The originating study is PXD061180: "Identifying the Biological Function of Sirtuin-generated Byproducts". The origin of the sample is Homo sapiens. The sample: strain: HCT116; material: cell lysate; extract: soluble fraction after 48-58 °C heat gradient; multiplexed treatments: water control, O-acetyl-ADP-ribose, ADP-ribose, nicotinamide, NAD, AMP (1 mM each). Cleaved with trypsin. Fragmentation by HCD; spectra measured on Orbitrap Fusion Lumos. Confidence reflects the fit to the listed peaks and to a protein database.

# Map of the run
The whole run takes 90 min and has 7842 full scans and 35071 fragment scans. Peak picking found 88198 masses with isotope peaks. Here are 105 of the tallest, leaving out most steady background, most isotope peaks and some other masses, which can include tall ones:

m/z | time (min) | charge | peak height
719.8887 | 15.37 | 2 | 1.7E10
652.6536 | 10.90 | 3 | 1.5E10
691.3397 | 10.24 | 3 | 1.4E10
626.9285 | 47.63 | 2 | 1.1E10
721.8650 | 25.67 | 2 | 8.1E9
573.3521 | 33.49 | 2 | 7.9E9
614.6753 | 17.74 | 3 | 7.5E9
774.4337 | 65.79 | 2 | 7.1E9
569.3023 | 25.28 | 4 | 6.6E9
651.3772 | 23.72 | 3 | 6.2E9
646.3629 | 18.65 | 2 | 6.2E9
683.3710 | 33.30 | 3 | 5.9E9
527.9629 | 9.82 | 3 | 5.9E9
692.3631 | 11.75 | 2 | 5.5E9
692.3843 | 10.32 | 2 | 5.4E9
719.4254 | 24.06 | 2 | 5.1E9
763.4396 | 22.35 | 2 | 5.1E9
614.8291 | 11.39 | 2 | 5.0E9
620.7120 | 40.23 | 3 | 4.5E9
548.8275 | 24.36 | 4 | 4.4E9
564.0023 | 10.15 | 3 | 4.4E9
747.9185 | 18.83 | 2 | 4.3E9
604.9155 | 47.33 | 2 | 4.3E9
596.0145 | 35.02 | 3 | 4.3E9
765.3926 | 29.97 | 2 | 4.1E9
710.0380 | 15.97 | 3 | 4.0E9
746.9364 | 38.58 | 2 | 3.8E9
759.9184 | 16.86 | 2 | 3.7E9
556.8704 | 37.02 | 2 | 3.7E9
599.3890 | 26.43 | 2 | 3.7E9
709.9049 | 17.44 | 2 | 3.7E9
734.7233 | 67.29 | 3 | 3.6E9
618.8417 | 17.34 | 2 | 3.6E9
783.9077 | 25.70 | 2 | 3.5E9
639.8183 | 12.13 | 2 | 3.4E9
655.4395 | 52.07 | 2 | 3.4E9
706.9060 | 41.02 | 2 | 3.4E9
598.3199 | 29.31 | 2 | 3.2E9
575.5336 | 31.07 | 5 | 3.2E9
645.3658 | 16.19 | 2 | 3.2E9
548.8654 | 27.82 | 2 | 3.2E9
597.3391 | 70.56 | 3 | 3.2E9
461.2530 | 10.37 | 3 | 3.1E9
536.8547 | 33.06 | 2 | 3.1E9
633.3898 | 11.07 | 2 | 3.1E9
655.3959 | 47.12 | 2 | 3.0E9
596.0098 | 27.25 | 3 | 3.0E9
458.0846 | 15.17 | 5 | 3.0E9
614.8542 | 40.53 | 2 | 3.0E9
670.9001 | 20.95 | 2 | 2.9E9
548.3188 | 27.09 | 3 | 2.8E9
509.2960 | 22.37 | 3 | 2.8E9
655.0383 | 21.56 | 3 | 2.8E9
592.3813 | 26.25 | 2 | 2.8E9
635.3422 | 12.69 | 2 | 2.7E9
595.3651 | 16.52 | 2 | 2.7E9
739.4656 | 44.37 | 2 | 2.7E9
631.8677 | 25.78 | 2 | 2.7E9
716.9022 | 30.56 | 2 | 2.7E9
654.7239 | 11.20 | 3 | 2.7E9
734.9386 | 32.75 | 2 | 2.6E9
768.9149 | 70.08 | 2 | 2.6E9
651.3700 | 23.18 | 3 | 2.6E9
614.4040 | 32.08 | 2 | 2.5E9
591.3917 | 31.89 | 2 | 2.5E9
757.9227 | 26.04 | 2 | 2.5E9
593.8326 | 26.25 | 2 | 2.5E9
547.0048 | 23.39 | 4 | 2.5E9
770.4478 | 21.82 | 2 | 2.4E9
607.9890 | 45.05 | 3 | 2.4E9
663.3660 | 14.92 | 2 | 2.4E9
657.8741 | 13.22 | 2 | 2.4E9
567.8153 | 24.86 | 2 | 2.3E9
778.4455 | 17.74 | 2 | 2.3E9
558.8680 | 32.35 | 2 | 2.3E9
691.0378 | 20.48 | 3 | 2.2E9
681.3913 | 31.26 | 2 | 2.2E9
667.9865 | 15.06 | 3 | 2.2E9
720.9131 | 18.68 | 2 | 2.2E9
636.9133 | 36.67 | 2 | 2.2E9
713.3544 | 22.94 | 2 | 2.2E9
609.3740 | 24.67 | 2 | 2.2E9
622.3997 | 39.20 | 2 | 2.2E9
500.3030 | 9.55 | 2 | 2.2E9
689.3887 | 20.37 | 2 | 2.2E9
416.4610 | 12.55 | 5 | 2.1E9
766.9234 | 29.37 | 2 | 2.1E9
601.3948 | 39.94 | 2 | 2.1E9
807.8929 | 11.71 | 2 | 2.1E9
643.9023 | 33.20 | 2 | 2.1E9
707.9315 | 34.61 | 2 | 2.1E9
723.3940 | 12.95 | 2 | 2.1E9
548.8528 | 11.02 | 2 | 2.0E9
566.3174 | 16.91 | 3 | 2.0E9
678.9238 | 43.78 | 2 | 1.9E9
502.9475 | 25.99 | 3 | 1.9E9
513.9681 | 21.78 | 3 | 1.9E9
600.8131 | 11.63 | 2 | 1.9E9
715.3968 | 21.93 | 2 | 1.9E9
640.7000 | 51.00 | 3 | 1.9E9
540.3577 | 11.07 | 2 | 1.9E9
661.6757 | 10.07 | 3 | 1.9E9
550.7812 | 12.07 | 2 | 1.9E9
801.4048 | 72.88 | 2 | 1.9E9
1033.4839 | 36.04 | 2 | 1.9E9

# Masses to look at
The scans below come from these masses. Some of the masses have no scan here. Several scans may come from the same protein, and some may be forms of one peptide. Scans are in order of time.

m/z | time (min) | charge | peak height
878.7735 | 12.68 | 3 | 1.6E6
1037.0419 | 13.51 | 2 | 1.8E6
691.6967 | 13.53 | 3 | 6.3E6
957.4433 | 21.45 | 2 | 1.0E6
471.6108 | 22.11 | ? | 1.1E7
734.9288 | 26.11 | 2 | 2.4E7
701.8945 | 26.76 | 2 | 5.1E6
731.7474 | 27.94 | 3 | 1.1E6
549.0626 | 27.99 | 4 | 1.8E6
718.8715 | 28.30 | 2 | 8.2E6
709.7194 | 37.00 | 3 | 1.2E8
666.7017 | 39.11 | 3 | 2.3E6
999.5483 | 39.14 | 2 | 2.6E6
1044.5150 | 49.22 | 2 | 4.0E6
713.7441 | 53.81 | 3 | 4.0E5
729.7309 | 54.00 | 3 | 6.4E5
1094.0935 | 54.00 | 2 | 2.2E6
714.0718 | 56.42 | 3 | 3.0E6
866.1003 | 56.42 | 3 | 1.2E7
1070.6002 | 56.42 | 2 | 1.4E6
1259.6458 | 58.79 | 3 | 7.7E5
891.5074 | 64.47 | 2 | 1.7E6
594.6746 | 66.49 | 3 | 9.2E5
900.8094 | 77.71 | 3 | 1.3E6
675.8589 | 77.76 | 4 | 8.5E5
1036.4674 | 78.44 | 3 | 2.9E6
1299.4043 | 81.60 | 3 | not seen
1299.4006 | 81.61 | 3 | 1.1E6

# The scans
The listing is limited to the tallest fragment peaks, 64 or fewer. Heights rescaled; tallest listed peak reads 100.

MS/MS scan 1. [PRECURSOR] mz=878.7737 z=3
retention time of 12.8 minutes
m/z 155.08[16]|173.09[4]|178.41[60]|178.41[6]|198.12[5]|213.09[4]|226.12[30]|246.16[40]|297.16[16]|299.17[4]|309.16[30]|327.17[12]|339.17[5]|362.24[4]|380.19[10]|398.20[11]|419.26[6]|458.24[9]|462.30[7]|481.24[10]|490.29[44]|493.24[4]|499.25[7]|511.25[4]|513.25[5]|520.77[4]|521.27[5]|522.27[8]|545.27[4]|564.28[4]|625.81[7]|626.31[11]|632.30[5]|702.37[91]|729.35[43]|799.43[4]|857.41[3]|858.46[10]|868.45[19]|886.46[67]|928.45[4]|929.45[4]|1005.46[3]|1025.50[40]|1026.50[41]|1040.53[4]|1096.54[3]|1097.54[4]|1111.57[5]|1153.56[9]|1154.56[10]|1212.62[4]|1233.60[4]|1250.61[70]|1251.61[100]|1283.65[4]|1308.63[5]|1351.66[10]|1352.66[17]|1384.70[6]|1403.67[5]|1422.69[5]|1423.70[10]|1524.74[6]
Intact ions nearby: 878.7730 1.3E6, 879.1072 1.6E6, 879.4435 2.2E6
Assignments: 246.16 [y2], 458.24 [y4], 545.27 [y5], 632.30 [y6], 729.35 [y7], 857.41 [y8], 928.45 [y9], 1025.50 [y10], 513.25 [y10++], 1096.54 [y11], 1153.56 [y12], 1250.61 [y13], 625.81 [y13++], 1351.66 [y14], 1422.69 [y15], 362.24 [b1], 419.26 [b2], 490.29 [b3], 702.37 [b5], 799.43 [b6], 886.46 [b7], 1040.53 [b9], 1111.57 [b10], 1212.62 [b11], 1283.65 [b12], 1384.70 [b13], 1233.60 [y13-NH3], 868.45 [b7-H2O], 462.30 [a3], 858.46 [a7], 155.08 [PG internal], 173.09 [AT internal], 198.12 [QP-CO internal], 213.09 [PD internal], 226.12 [QP internal], 297.16 [PAQ internal], 327.17 [PGAT internal], 339.17 [PSPG internal], 398.20 [PGATA internal], 481.24 [PAQPS internal], 499.25 [PGATAT internal], 511.25 [PSPGAT internal], 522.27 [PGAPAQ internal], 929.45 [y9 isotope], 1026.50 [y10 isotope], 1097.54 [y11 isotope], 1154.56 [y12 isotope], 1251.61 [y13 isotope]
Best match: (tmtpro)-GGAPDPSPGATATPGAPAQPSSPDAR (prob. 0.99)

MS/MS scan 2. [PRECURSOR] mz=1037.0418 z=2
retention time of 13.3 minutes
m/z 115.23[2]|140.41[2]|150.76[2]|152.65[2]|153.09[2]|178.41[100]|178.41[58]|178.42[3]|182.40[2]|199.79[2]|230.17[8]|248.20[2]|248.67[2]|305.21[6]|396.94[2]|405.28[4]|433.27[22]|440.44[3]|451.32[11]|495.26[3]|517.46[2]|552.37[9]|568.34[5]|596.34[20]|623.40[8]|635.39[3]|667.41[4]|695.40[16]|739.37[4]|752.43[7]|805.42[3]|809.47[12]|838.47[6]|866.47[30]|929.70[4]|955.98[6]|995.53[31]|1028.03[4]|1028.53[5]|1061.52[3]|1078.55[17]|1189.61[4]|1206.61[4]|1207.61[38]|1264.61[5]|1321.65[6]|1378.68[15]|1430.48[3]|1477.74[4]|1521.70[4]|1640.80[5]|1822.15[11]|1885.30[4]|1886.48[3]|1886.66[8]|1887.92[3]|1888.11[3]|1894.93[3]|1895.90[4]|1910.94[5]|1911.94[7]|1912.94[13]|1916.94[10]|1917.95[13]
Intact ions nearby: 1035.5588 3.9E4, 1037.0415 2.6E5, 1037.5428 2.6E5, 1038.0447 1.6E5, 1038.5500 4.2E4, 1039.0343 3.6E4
Assignments: 451.32 [y1], 552.37 [y2], 623.40 [y3], 809.47 [y5], 995.53 [y7], 1207.61 [y9], 1378.68 [y11], 1477.74 [y12], 739.37 [y12++], 1640.80 [y13], 433.27 [b1], 596.34 [b2], 695.40 [b3], 752.43 [b4], 866.47 [b5], 1078.55 [b7], 1264.61 [b9], 1521.70 [b12], 1189.61 [y9-H2O], 1061.52 [b7-NH3], 405.28 [a1], 568.34 [a2], 667.41 [a3], 838.47 [a5], 1028.03 [parent-H2O++], 1028.53 [parent-NH3++], 305.21 [whole tag]
Best match: (tmtpro)-QYVGNPDGEGEATK(tmtpro) (prob. 0.99)

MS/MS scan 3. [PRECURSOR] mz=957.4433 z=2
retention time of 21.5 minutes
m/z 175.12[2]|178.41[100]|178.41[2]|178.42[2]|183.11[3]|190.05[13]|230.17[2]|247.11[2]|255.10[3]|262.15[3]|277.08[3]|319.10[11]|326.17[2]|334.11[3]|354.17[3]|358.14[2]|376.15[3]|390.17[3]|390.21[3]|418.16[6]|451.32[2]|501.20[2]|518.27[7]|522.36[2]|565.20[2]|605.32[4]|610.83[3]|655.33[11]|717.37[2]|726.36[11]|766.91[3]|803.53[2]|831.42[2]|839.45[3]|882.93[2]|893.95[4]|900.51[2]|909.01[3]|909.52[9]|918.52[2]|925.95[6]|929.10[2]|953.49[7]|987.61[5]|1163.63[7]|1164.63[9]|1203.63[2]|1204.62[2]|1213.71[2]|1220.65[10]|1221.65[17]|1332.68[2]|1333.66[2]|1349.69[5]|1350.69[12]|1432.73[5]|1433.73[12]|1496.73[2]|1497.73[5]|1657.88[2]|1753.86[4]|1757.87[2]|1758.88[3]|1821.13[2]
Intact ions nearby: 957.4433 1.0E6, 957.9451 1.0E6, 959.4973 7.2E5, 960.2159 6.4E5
Assignments: 175.12 [y1], 262.15 [y2], 390.21 [y3], 518.27 [y4], 655.33 [y5], 726.36 [y6], 839.45 [y7], 953.49 [y8], 1163.63 [y10], 1220.65 [y11], 610.83 [y11++], 1349.69 [y12], 1496.73 [y13], 190.05 [b1], 319.10 [b2], 418.16 [b3], 565.20 [b4], 1432.73 [y13-CH4SO], 255.10 [b2-CH4SO], 354.17 [b3-CH4SO], 501.20 [b4-CH4SO], 390.17 [a3], 334.11 [M(ox)EG internal], 358.14 [EVM(ox)-H2O internal], 376.15 [EVM(ox) internal], 1164.63 [y10 isotope]
Best match: (ac)-M(ox)EVM(ox)EGPLNLAHQQSR (prob. 0.99)

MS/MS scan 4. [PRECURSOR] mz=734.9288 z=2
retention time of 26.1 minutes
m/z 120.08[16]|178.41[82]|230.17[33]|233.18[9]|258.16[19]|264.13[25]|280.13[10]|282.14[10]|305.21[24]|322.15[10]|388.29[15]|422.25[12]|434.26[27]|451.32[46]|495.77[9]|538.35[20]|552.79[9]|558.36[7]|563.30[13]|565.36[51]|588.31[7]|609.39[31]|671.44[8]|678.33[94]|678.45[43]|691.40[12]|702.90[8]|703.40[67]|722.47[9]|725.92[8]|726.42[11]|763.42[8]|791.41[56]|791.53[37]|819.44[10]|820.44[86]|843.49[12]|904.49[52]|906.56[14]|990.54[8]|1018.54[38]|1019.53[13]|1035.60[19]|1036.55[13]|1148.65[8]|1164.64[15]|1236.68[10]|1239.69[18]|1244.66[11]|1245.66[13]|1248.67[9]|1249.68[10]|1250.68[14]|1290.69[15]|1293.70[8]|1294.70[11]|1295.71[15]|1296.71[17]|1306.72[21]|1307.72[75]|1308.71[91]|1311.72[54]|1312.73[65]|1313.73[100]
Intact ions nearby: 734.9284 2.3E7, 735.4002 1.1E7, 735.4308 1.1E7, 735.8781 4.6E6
Assignments: 451.32 [y1], 565.36 [y2], 678.45 [y3], 791.53 [y4], 906.56 [y5], 1035.60 [y6], 434.26 [b1], 563.30 [b2], 678.33 [b3], 791.41 [b4], 904.49 [b5], 1018.54 [b6], 763.42 [a4], 725.92 [parent-H2O++], 726.42 [parent-NH3++], 305.21 [whole tag]
Best match: (tmtpro)-EEDILNK(tmtpro) (prob. 0.99)

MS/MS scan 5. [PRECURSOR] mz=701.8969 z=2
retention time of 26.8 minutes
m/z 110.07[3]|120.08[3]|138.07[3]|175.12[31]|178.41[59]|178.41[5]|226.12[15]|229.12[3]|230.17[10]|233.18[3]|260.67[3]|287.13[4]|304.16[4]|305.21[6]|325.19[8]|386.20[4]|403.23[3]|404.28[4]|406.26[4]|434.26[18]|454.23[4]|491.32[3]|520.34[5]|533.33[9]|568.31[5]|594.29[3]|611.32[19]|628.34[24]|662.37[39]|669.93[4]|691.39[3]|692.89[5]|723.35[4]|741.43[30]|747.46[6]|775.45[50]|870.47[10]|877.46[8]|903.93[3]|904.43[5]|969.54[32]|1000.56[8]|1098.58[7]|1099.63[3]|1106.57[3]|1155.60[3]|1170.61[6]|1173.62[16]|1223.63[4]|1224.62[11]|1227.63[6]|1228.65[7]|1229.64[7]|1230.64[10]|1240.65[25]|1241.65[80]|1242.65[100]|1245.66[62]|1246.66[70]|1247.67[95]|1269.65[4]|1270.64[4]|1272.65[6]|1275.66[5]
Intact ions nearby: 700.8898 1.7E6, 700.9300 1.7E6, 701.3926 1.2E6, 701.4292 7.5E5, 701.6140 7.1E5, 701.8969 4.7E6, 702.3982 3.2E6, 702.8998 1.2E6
Assignments: 175.12 [y1], 304.16 [y2], 403.23 [y3], 628.34 [y5], 741.43 [y6], 870.47 [y7], 969.54 [y8], 434.26 [b1], 533.33 [b2], 662.37 [b3], 775.45 [b4], 1000.56 [b6], 1099.63 [b7], 287.13 [y2-NH3], 386.20 [y3-NH3], 611.32 [y5-NH3], 406.26 [a1], 747.46 [a4], 692.89 [parent-H2O++], 325.19 [PQV internal], 454.23 [PQVE internal], 305.21 [whole tag]
Best match: (tmtpro)-EVEIPQVER (prob. 0.99)

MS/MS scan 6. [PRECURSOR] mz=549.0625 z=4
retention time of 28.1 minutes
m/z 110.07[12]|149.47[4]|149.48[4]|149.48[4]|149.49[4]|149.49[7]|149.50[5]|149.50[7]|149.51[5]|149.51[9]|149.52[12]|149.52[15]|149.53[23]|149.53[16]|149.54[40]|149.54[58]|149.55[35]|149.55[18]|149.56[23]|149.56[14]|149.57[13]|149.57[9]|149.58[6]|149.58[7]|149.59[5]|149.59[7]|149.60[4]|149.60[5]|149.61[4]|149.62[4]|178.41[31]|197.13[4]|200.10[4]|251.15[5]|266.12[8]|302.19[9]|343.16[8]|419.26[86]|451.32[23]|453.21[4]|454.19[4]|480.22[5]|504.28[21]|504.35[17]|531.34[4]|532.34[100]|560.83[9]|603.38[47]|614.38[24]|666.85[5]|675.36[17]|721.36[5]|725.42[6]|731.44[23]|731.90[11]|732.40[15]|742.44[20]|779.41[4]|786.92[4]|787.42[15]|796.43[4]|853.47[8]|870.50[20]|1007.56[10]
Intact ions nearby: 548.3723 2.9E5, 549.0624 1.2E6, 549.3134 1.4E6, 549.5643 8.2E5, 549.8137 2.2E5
Assignments: 451.32 [y1], 614.38 [y2], 742.44 [y3], 870.50 [y4], 1007.56 [y5], 504.28 [y5++], 560.83 [y6++], 675.36 [y8++], 731.90 [y9++], 419.26 [b1], 532.34 [b2], 603.38 [b3], 731.44 [b4], 725.42 [y3-NH3], 853.47 [y4-NH3], 666.85 [y8-NH3++], 786.92 [y10-H2O++], 787.42 [y10-NH3++], 504.35 [a2], 200.10 [AQ internal], 251.15 [IH internal], 266.12 [HQ internal], 343.16 [LND internal], 480.22 [NDIH internal], 110.07 [Imm-H], 732.40 [y9++ isotope]
Best match: (tmtpro)-NLAQLNDIHQQYK(tmtpro) (prob. 0.99)

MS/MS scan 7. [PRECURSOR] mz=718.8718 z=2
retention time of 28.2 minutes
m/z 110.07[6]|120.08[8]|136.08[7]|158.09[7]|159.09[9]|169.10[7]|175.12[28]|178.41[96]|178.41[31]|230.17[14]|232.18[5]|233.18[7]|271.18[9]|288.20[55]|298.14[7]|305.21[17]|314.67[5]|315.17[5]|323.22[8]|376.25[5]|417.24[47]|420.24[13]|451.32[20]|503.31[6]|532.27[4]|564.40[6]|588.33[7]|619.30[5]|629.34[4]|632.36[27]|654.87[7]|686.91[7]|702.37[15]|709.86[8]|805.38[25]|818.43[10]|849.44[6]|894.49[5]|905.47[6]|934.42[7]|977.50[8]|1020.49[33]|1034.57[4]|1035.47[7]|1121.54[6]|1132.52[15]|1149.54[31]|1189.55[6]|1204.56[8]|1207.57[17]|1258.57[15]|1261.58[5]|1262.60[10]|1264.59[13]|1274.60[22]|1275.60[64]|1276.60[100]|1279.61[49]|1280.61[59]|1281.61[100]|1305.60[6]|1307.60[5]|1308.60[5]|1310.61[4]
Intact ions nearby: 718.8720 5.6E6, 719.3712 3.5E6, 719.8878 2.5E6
Assignments: 175.12 [y1], 288.20 [y2], 417.24 [y3], 532.27 [y4], 619.30 [y5], 805.38 [y6], 934.42 [y7], 1035.47 [y8], 503.31 [b2], 632.36 [b3], 818.43 [b4], 905.47 [b5], 1020.49 [b6], 1149.54 [b7], 158.09 [y1-NH3], 271.18 [y2-NH3], 1121.54 [a7], 709.86 [parent-H2O++], 159.09 [Imm-W], 305.21 [whole tag]
Best match: (tmtpro)-PTEWSDELR (prob. 0.99)

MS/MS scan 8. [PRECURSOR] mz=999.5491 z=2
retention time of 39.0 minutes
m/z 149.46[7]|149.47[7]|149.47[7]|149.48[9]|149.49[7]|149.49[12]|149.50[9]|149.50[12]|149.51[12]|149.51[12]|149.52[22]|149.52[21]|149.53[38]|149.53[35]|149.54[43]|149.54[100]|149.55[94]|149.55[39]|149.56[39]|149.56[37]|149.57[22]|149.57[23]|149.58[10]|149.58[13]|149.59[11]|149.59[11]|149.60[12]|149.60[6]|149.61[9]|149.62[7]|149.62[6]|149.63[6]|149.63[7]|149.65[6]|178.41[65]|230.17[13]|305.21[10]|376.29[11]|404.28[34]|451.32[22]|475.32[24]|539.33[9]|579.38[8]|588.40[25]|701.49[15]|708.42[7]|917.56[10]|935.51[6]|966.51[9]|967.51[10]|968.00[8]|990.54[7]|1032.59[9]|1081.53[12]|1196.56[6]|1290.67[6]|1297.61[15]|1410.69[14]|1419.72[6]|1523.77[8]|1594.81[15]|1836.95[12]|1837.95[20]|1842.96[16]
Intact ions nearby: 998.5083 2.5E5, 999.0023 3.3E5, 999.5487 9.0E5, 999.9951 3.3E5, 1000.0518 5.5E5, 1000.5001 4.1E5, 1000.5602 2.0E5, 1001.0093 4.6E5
Assignments: 451.32 [y1], 579.38 [y2], 708.42 [y3], 966.51 [y5], 1081.53 [y6], 1196.56 [y7], 1297.61 [y8], 1410.69 [y9], 1523.77 [y10], 1594.81 [y11], 404.28 [b1], 475.32 [b2], 588.40 [b3], 701.49 [b4], 917.56 [b6], 1032.59 [b7], 1290.67 [b9], 1419.72 [b10], 376.29 [a1], 990.54 [parent-H2O++], 305.21 [whole tag], 967.51 [y5 isotope]
Best match: (tmtpro)-VAILTDDEEEQK(tmtpro) (prob. 0.99)

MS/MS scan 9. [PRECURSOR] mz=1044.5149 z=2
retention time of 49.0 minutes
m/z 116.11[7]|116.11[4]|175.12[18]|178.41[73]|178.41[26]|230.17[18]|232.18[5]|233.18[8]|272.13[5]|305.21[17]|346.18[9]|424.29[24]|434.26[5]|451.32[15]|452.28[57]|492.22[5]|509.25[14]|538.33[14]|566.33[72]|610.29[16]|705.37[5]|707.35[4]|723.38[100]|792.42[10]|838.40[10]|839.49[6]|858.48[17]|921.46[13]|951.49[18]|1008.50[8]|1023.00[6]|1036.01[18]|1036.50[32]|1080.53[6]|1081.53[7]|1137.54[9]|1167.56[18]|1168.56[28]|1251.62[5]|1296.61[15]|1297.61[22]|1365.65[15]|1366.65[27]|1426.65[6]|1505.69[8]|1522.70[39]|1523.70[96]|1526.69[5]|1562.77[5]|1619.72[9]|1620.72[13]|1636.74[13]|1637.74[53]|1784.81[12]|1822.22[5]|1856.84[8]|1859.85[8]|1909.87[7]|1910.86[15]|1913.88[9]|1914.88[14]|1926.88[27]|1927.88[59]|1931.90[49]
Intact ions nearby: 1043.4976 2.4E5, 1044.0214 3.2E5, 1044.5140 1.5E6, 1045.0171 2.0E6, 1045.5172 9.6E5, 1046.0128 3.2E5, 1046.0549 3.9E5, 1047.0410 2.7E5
Assignments: 175.12 [y1], 346.18 [y3], 509.25 [y4], 610.29 [y5], 723.38 [y6], 838.40 [y7], 951.49 [y8], 1080.53 [y9], 1167.56 [y10], 1296.61 [y11], 1522.70 [y13], 1636.74 [y14], 452.28 [b1], 566.33 [b2], 792.42 [b4], 921.46 [b5], 1008.50 [b6], 1137.54 [b7], 1365.65 [b9], 272.13 [y2-NH3], 492.22 [y4-NH3], 705.37 [y6-H2O], 1619.72 [y14-NH3], 424.29 [a1], 538.33 [a2], 1036.01 [parent-NH3++], 305.21 [whole tag], 1036.50 [parent-NH3++ isotope], 1081.53 [y9 isotope], 1297.61 [y11 isotope], 1620.72 [y14-NH3 isotope]
Best match: (tmtpro)-FNPEESELDLTYGNR (prob. 0.99)

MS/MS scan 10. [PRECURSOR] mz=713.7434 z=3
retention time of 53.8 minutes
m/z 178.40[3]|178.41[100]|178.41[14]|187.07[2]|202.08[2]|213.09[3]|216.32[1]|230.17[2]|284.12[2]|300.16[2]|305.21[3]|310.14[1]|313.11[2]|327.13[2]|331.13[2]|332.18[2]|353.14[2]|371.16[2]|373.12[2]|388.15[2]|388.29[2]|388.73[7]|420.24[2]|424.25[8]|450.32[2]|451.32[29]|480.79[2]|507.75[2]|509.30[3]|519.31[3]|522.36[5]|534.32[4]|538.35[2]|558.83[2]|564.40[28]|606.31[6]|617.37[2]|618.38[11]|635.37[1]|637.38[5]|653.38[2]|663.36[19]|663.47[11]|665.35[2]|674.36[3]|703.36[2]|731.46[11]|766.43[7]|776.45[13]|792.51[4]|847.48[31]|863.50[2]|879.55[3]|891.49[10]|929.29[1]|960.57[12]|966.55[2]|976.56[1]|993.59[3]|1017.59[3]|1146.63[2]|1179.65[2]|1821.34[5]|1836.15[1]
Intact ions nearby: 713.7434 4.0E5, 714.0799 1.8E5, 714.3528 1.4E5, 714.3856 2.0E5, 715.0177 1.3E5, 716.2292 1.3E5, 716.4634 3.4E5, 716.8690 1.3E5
Assignments: 451.32 [y1], 564.40 [y2], 663.47 [y3], 792.51 [y4], 879.55 [y5], 993.59 [y6], 1179.65 [y8], 534.32 [b3], 663.36 [b4], 776.45 [b5], 847.48 [b6], 960.57 [b7], 1017.59 [b8], 1146.63 [b9], 976.56 [y6-NH3], 635.37 [a4], 300.16 [LGE internal], 313.11 [ENS-H2O internal], 331.13 [ENS internal], 388.15 [GENS internal], 305.21 [whole tag]
Best match: (tmtpro)-ASAELALGENSEVLK(tmtpro) (prob. 0.99)

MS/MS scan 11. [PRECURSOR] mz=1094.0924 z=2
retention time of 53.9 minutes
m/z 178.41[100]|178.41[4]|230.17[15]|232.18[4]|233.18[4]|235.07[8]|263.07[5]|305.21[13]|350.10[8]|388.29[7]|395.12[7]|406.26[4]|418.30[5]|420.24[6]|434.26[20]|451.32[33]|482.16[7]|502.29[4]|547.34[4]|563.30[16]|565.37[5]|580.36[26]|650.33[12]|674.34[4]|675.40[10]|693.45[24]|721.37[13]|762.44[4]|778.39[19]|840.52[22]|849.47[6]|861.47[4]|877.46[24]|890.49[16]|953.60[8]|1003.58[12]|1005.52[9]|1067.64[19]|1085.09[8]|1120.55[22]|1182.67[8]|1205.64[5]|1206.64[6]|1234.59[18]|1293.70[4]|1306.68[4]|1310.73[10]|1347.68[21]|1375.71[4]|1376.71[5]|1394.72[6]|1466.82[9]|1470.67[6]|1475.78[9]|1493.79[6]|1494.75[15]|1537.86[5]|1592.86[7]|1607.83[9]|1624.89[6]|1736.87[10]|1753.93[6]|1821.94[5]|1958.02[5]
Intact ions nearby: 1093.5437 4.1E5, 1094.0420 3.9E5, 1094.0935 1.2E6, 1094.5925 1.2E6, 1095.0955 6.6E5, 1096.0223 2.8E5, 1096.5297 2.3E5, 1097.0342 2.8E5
Assignments: 451.32 [y1], 580.36 [y2], 693.45 [y3], 840.52 [y4], 953.60 [y5], 1067.64 [y6], 1182.67 [y7], 1310.73 [y8], 1466.82 [y10], 1537.86 [y11], 1624.89 [y12], 1753.93 [y13], 434.26 [b1], 563.30 [b2], 650.33 [b3], 721.37 [b4], 778.39 [b5], 877.46 [b6], 1005.52 [b7], 1120.55 [b8], 1234.59 [b9], 1347.68 [b10], 1494.75 [b11], 1607.83 [b12], 1736.87 [b13], 1293.70 [y8-NH3], 406.26 [a1], 849.47 [a6], 1085.09 [parent-H2O++], 305.21 [whole tag]
Best match: (tmtpro)-EESAGVQDNLFLEK(tmtpro) (prob. 0.99)

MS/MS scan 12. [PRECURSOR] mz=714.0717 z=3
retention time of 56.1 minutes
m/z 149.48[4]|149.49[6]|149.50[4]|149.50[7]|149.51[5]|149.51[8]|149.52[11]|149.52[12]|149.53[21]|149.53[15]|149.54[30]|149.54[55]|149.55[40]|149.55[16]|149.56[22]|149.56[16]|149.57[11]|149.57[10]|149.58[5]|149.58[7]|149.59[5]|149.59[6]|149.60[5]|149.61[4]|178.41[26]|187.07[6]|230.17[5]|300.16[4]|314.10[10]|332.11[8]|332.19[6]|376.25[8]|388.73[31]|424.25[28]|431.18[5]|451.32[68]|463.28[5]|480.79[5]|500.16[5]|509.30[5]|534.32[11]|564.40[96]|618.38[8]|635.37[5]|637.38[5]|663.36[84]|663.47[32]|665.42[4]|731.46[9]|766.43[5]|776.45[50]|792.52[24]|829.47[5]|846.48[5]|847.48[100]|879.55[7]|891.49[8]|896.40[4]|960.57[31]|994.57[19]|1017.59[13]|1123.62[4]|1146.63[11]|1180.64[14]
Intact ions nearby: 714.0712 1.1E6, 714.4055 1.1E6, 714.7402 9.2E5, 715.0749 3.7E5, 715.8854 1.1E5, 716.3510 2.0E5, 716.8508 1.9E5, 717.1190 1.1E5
Compared with scan 10, this peptide measures about 0.98 Da heavier. Shared peaks include scan 10's b7, b8, b9, y1, y2, y3, y4 and y5. Shifted by that mass: that scan's y6 to 994.57, y8 to 1180.64.
Assignments: 451.32 [y1], 564.40 [y2], 663.47 [y3], 792.52 [y4], 879.55 [y5], 994.57 [y6], 1123.62 [y7], 1180.64 [y8], 376.25 [b1], 463.28 [b2], 534.32 [b3], 663.36 [b4], 776.45 [b5], 847.48 [b6], 960.57 [b7], 1017.59 [b8], 1146.63 [b9], 829.47 [b6-H2O], 635.37 [a4], 187.07 [GE internal], 300.16 [LGE internal], 314.10 [EN(deam)S-H2O internal], 332.11 [EN(deam)S internal], 431.18 [N(deam)SEV internal]
Best match: (tmtpro)-ASAELALGEN(deam)SEVLK(tmtpro) (prob. 0.99)

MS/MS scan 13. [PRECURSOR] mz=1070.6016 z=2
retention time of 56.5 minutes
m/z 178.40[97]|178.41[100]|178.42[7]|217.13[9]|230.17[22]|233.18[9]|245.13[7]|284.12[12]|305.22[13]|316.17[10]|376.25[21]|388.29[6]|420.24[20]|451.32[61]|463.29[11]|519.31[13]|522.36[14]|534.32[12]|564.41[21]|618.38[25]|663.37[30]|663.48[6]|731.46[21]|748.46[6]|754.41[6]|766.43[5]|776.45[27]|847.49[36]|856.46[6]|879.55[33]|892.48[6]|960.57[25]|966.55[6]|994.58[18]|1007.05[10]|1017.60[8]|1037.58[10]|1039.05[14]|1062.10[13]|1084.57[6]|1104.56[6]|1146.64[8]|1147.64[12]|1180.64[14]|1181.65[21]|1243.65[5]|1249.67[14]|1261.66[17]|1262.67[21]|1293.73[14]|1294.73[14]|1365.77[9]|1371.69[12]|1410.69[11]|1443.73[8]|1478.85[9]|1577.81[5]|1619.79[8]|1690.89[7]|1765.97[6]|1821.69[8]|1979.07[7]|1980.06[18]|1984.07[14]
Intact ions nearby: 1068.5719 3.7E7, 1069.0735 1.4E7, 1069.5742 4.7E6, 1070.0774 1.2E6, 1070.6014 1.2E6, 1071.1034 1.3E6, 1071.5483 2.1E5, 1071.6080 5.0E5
Same neutral mass as scan 12, at another charge and at about the same time. Recurring here: that scan's b8, b9, y1, y2, y3, y5, y6 and y8.
Assignments: 451.32 [y1], 564.41 [y2], 663.48 [y3], 879.55 [y5], 994.58 [y6], 1180.64 [y8], 1293.73 [y9], 376.25 [b1], 463.29 [b2], 534.32 [b3], 663.37 [b4], 776.45 [b5], 847.49 [b6], 960.57 [b7], 1017.60 [b8], 1146.64 [b9], 1261.66 [b10], 1243.65 [b10-H2O], 748.46 [a5], 1062.10 [parent-NH3++], 305.22 [whole tag], 1147.64 [b9 isotope], 1262.67 [b10 isotope], 1294.73 [y9 isotope]
Best match: (tmtpro)-ASAELALGEN(deam)SEVLK(tmtpro) (prob. 0.99)

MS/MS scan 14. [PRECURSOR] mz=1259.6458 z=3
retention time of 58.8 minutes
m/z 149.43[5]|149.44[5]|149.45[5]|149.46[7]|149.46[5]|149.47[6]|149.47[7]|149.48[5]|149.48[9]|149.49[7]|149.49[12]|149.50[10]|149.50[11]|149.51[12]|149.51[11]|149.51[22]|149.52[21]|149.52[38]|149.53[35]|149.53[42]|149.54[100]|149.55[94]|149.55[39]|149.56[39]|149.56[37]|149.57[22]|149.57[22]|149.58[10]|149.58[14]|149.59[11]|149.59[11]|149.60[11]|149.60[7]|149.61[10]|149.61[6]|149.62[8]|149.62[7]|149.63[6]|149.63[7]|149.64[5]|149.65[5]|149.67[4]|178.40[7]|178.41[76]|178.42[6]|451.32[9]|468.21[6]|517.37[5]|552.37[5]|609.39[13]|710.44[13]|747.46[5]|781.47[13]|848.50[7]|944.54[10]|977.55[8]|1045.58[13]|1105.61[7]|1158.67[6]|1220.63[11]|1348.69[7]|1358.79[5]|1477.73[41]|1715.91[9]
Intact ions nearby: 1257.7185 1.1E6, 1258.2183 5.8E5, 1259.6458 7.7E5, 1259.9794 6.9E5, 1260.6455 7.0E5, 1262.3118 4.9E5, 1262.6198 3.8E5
Assignments: 451.32 [y1], 552.37 [y2], 609.39 [y3], 710.44 [y4], 781.47 [y5], 944.54 [y6], 1045.58 [y7], 1158.67 [y8], 1358.79 [y10], 1715.91 [y14], 517.37 [b2], 747.46 [b4], 848.50 [b5], 977.55 [b6], 1105.61 [b7], 1220.63 [b8], 1348.69 [b9], 1477.73 [b10]
Best match: (tmtpro)-VIETTEQDQEPSEATVGNGEVTLTYATGTK(tmtpro) (prob. 0.99)

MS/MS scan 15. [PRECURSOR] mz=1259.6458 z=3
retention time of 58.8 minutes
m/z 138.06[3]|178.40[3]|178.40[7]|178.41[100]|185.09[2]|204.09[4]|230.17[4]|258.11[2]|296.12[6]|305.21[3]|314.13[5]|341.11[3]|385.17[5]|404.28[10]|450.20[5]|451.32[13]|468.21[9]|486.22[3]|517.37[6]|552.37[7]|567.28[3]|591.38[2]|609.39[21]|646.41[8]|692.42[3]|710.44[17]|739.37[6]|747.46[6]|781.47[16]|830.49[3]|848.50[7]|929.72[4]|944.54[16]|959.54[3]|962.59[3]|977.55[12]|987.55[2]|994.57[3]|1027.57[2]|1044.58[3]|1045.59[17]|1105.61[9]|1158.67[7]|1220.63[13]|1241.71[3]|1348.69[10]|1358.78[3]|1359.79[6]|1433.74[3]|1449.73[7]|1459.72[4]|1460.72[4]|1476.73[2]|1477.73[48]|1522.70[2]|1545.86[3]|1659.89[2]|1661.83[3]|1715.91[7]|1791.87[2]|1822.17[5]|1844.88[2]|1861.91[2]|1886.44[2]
The same precursor as scan 14 and at about the same time. Shared peaks include that scan's y3, y4, y5, y6, y7, y8, y10 and y14.
Assignments: 451.32 [y1], 552.37 [y2], 609.39 [y3], 710.44 [y4], 781.47 [y5], 944.54 [y6], 1045.59 [y7], 1158.67 [y8], 1358.78 [y10], 1715.91 [y14], 404.28 [b1], 517.37 [b2], 646.41 [b3], 747.46 [b4], 848.50 [b5], 977.55 [b6], 1105.61 [b7], 1220.63 [b8], 1348.69 [b9], 1477.73 [b10], 1661.83 [b12], 1861.91 [b14], 591.38 [y3-H2O], 692.42 [y4-H2O], 1027.57 [y7-H2O], 1241.71 [y9-H2O], 830.49 [b5-H2O], 959.54 [b6-H2O], 1459.72 [b10-H2O], 1460.72 [b10-NH3], 1844.88 [b14-NH3], 1449.73 [a10], 185.09 [PS internal], 258.11 [EQ internal], 296.12 [EPS-H2O internal], 314.13 [EPS internal], 385.17 [PSEA internal], 486.22 [PSEAT internal], 305.21 [whole tag]
Best match: (tmtpro)-VIETTEQDQEPSEATVGNGEVTLTYATGTK(tmtpro) (prob. 0.99)

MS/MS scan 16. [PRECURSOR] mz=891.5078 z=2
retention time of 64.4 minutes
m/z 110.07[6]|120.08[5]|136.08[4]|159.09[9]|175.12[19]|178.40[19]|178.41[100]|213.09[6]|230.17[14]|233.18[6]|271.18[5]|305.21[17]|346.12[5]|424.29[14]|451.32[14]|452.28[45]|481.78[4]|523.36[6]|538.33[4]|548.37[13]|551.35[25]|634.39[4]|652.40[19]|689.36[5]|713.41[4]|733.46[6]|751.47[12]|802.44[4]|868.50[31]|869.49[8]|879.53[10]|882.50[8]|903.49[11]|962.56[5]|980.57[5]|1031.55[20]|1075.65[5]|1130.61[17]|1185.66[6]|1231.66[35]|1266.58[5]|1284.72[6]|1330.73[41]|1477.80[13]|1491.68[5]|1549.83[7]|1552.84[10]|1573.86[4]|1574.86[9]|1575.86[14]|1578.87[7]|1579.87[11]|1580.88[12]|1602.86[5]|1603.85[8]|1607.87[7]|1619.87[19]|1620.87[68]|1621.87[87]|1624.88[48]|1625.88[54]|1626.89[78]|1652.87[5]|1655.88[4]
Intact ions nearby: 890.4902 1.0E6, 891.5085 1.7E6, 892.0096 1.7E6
Assignments: 175.12 [y1], 689.36 [y7], 802.44 [y8], 903.49 [y9], 1031.55 [y10], 1130.61 [y11], 1231.66 [y12], 1330.73 [y13], 452.28 [b1], 551.35 [b2], 652.40 [b3], 751.47 [b4], 879.53 [b5], 980.57 [b6], 271.18 [y2-NH3], 634.39 [b3-H2O], 733.46 [b4-H2O], 962.56 [b6-H2O], 1075.65 [b7-H2O], 1477.80 [b12-NH3], 424.29 [a1], 523.36 [a2], 882.50 [parent-H2O++], 120.08 [Imm-F], 305.21 [whole tag]
Best match: (tmtpro)-FVTVQTIS(fo)GTGALR (prob. 0.55); or (tmtpro)-FVTVQTISGT(fo)GALR (prob. 0.30)
The peaks do not settle the modification site.

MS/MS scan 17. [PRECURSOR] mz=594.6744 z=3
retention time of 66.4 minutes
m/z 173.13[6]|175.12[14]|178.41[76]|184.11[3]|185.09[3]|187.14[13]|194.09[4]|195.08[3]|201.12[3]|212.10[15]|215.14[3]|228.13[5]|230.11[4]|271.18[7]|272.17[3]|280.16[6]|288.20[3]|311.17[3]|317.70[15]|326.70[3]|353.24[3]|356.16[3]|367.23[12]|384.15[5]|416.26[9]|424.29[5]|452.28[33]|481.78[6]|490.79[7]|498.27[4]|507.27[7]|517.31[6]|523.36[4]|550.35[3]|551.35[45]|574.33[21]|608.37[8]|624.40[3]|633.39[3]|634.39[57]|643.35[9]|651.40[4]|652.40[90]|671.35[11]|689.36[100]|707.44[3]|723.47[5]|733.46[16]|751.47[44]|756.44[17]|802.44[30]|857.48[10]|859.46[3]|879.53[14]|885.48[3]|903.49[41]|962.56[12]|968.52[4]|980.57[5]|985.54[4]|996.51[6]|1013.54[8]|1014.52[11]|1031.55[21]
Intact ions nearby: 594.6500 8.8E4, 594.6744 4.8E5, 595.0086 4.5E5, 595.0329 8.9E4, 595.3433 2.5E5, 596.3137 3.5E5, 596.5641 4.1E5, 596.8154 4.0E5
Assignments: 175.12 [y1], 288.20 [y2], 416.26 [y4], 517.31 [y5], 574.33 [y6], 689.36 [y7], 802.44 [y8], 903.49 [y9], 1031.55 [y10], 452.28 [b1], 551.35 [b2], 652.40 [b3], 751.47 [b4], 879.53 [b5], 980.57 [b6], 271.18 [y2-NH3], 671.35 [y7-H2O], 885.48 [y9-H2O], 1013.54 [y10-H2O], 1014.52 [y10-NH3], 507.27 [y10-H2O++], 634.39 [b3-H2O], 733.46 [b4-H2O], 962.56 [b6-H2O], 424.29 [a1], 523.36 [a2], 624.40 [a3], 723.47 [a4], 173.13 [VT-CO internal], 187.14 [TI-CO internal], 201.12 [VT internal], 212.10 [QT-H2O internal], 215.14 [TI internal], 228.13 [VQ internal], 230.11 [QT internal]
Best match: (tmtpro)-FVTVQTIS(fo)GTGALR (prob. 0.90)

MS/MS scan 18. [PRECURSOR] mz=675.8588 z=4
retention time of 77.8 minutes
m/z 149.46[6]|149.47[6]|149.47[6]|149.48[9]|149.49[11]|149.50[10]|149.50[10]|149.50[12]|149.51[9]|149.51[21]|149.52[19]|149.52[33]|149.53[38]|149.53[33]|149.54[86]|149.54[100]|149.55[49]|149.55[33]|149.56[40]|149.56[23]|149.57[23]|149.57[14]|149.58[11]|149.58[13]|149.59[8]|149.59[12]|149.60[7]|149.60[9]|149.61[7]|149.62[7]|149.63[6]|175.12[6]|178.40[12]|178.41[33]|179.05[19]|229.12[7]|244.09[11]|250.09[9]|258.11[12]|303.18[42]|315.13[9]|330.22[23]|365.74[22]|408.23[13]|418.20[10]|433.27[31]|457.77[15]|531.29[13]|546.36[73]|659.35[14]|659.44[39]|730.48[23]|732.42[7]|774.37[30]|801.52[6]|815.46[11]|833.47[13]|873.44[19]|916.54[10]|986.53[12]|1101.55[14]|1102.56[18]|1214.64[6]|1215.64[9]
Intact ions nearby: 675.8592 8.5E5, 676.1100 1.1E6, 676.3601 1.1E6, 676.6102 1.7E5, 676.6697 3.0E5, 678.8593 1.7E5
Assignments: 175.12 [y1], 303.18 [y2], 418.20 [y3], 531.29 [y4], 659.35 [y5], 774.37 [y6], 873.44 [y7], 986.53 [y8], 1101.55 [y9], 1214.64 [y10], 433.27 [b1], 546.36 [b2], 659.44 [b3], 730.48 [b4], 801.52 [b5], 916.54 [b6], 244.09 [DAG internal], 258.11 [AAD internal], 315.13 [ADAG internal], 1102.56 [y9 isotope], 1215.64 [y10 isotope]
Best match: (tmtpro)-QILAADAGADAGQLDLVDQIDQR (prob. 0.99)

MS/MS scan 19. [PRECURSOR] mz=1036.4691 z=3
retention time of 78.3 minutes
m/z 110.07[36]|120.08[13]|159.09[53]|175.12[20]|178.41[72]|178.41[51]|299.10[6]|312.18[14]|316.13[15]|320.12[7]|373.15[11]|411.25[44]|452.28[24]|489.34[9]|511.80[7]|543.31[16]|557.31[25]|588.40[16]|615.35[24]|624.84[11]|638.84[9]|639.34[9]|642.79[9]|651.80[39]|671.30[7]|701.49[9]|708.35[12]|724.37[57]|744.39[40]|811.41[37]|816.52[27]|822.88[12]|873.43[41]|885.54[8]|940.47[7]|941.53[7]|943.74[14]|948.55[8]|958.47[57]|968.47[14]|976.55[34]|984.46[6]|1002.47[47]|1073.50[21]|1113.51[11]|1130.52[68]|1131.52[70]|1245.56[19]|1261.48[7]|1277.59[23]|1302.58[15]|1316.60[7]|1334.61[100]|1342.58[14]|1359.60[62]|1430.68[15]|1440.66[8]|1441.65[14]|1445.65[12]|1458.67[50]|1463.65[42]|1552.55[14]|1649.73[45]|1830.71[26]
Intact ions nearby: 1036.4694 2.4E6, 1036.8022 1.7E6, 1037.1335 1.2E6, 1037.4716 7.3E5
Assignments: 175.12 [y1], 312.18 [y2], 411.25 [y3], 724.37 [y6], 811.41 [y7], 958.47 [y8], 1073.50 [y9], 1130.52 [y10], 1277.59 [y11], 1334.61 [y12], 1463.65 [y13], 1649.73 [y14], 452.28 [b1], 615.35 [b2], 744.39 [b3], 873.43 [b4], 1002.47 [b5], 1131.52 [b6], 1245.56 [b7], 1302.58 [b8], 1359.60 [b9], 1458.67 [b10], 940.47 [y8-H2O], 1316.60 [y12-H2O], 1445.65 [y13-H2O], 984.46 [b5-H2O], 1113.51 [b6-H2O], 1342.58 [b9-NH3], 1440.66 [b10-H2O], 1441.65 [b10-NH3], 1430.68 [a10], 316.13 [WE internal], 320.12 [FGD internal], 373.15 [WEG internal], 110.07 [Imm-H], 120.08 [Imm-F], 159.09 [Imm-W]
Best match: (tmtpro)-FYEEEENGGVWEGFGDFSPTDVHR (prob. 0.99)

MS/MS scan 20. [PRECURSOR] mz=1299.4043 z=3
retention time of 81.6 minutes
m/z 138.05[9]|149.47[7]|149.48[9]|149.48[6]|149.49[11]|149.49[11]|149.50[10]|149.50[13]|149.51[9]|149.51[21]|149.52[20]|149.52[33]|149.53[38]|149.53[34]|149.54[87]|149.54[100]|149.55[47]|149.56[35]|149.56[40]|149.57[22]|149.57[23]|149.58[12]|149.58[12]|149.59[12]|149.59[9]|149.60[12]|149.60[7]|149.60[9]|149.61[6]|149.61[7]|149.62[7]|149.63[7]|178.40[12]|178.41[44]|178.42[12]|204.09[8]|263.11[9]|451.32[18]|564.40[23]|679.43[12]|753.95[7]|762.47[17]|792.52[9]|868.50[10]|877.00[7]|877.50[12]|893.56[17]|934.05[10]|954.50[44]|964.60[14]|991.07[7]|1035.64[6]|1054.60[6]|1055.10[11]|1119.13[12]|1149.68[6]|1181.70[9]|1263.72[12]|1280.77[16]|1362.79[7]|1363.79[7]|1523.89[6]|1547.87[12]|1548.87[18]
Assignments: 451.32 [y1], 564.40 [y2], 679.43 [y3], 792.52 [y4], 893.56 [y5], 964.60 [y6], 1035.64 [y7], 1149.68 [y8], 1263.72 [y9], 1362.79 [y10], 1547.87 [y12], 1181.70 [b5], 1280.77 [b6], 1523.89 [b9], 877.00 [b11++], 1054.60 [b14++], 877.50 [b11++ isotope], 1055.10 [b14++ isotope], 1363.79 [y10 isotope], 1548.87 [y12 isotope]
Best match: (tmtpro)-K(tmtpro)EESVVGSVTQLNQQIGQVNNAATLDLK(tmtpro) (prob. 0.99)

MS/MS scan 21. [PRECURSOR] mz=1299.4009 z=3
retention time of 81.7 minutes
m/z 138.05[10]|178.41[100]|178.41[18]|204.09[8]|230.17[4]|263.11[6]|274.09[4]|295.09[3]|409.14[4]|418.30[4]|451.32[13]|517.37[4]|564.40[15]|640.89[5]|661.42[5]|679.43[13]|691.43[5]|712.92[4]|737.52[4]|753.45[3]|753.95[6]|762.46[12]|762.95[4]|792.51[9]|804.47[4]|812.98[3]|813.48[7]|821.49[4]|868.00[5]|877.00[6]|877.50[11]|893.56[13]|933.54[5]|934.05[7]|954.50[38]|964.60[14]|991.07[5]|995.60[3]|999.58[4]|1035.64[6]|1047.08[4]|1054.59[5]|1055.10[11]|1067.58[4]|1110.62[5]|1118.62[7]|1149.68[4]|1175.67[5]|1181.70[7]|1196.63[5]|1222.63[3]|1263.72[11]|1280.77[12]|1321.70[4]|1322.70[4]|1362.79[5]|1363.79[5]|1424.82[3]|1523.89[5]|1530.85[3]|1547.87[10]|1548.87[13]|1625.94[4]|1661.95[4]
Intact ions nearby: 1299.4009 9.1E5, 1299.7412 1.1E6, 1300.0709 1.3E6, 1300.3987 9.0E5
The same precursor as scan 20 and at about the same time. Shared peaks include scan 20's y4, y5, y6, y7, y8, y9, y10 and y12.
Assignments: 451.32 [y1], 564.40 [y2], 679.43 [y3], 792.51 [y4], 893.56 [y5], 964.60 [y6], 1035.64 [y7], 1149.68 [y8], 1263.72 [y9], 1362.79 [y10], 1547.87 [y12], 737.52 [b1], 995.60 [b3], 1181.70 [b5], 1280.77 [b6], 640.89 [b6++], 1424.82 [b8], 712.92 [b8++], 1523.89 [b9], 812.98 [b10++], 877.00 [b11++], 933.54 [b12++], 1054.59 [b14++], 1118.62 [b15++], 661.42 [y3-H2O], 1530.85 [y12-NH3], 753.45 [b9-H2O++], 868.00 [b11-H2O++], 753.95 [b9-H2O++ isotope], 877.50 [b11++ isotope], 934.05 [b12++ isotope], 1055.10 [b14++ isotope], 1363.79 [y10 isotope], 1548.87 [y12 isotope]
Best match: (tmtpro)-K(tmtpro)EESVVGSVTQLNQQIGQVNNAATLDLK(tmtpro) (prob. 0.99)

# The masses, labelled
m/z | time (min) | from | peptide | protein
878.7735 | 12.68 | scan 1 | (tmtpro)-GGAPDPSPGATATPGAPAQPSSPDAR | ZBTB7A
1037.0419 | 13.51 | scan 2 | (tmtpro)-QYVGNPDGEGEATK(tmtpro) | G6PD
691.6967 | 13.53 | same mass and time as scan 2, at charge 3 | (tmtpro)-QYVGNPDGEGEATK(tmtpro) | G6PD
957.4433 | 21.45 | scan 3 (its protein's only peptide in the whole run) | (ac)-M(ox)EVM(ox)EGPLNLAHQQSR | NRBF2 (rests on one peptide)
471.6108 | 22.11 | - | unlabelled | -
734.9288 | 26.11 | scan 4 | (tmtpro)-EEDILNK(tmtpro) | HAUS6
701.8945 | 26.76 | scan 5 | (tmtpro)-EVEIPQVER | MFSD6
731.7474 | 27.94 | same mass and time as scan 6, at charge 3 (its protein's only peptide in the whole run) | (tmtpro)-NLAQLNDIHQQYK(tmtpro) | CCDC134 (rests on one peptide)
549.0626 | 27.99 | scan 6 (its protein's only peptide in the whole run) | (tmtpro)-NLAQLNDIHQQYK(tmtpro) | CCDC134 (rests on one peptide)
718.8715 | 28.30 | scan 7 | (tmtpro)-PTEWSDELR | UBR2
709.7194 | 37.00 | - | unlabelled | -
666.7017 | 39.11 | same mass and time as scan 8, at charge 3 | (tmtpro)-VAILTDDEEEQK(tmtpro) | MFSD6
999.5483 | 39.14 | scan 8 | (tmtpro)-VAILTDDEEEQK(tmtpro) | MFSD6
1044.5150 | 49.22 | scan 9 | (tmtpro)-FNPEESELDLTYGNR | G6PD
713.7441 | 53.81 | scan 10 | (tmtpro)-ASAELALGENSEVLK(tmtpro) | GOT2
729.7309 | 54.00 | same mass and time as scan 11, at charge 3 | (tmtpro)-EESAGVQDNLFLEK(tmtpro) | NFKB1
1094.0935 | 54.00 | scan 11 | (tmtpro)-EESAGVQDNLFLEK(tmtpro) | NFKB1
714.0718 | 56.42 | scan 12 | (tmtpro)-ASAELALGEN(deam)SEVLK(tmtpro) | GOT2
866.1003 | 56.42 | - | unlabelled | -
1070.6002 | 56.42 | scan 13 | (tmtpro)-ASAELALGEN(deam)SEVLK(tmtpro) | GOT2
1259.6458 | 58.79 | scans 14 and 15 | (tmtpro)-VIETTEQDQEPSEATVGNGEVTLTYATGTK(tmtpro) | NFKB1
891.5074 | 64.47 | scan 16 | (tmtpro)-FVTVQTIS(fo)GTGALR (site uncertain) | GOT2
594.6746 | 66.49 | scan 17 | (tmtpro)-FVTVQTIS(fo)GTGALR | GOT2
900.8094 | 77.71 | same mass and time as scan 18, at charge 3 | (tmtpro)-QILAADAGADAGQLDLVDQIDQR | ZBTB7A
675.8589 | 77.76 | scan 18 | (tmtpro)-QILAADAGADAGQLDLVDQIDQR | ZBTB7A
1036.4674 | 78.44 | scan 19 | (tmtpro)-FYEEEENGGVWEGFGDFSPTDVHR | NFKB1
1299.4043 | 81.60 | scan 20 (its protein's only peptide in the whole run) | (tmtpro)-K(tmtpro)EESVVGSVTQLNQQIGQVNNAATLDLK(tmtpro) | QSER1 (rests on one peptide)
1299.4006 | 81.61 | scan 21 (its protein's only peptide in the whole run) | (tmtpro)-K(tmtpro)EESVVGSVTQLNQQIGQVNNAATLDLK(tmtpro) | QSER1 (rests on one peptide)

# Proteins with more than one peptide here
- Scans 1 and 18: 2 peptides of Zinc finger and BTB domain-containing protein 7A (ZBTB7A, O95365). These scans cover residues 130-152 and 505-530 of its 584 residues.
- Scans 2 and 9: 2 peptides of Glucose-6-phosphate 1-dehydrogenase (G6PD, P11413). These scans cover residues 307-320 and 413-427 of its 515 residues.
- Scans 5 and 8: 2 peptides of Major facilitator superfamily domain-containing protein 6 (MFSD6, Q6ZSS7). These scans cover residues 6-17 and 405-413 of its 791 residues.
- Scans 10, 12, 13, 16 and 17: 2 peptides of Aspartate aminotransferase, mitochondrial (GOT2, P00505). These scans cover residues 108-122 and 126-139 of its 430 residues.
- Scans 11, 14, 15 and 19: 3 peptides of Nuclear factor NF-kappa-B p105 subunit (NFKB1, P19838). These scans cover residues 284-307 and 461-504 of its 968 residues.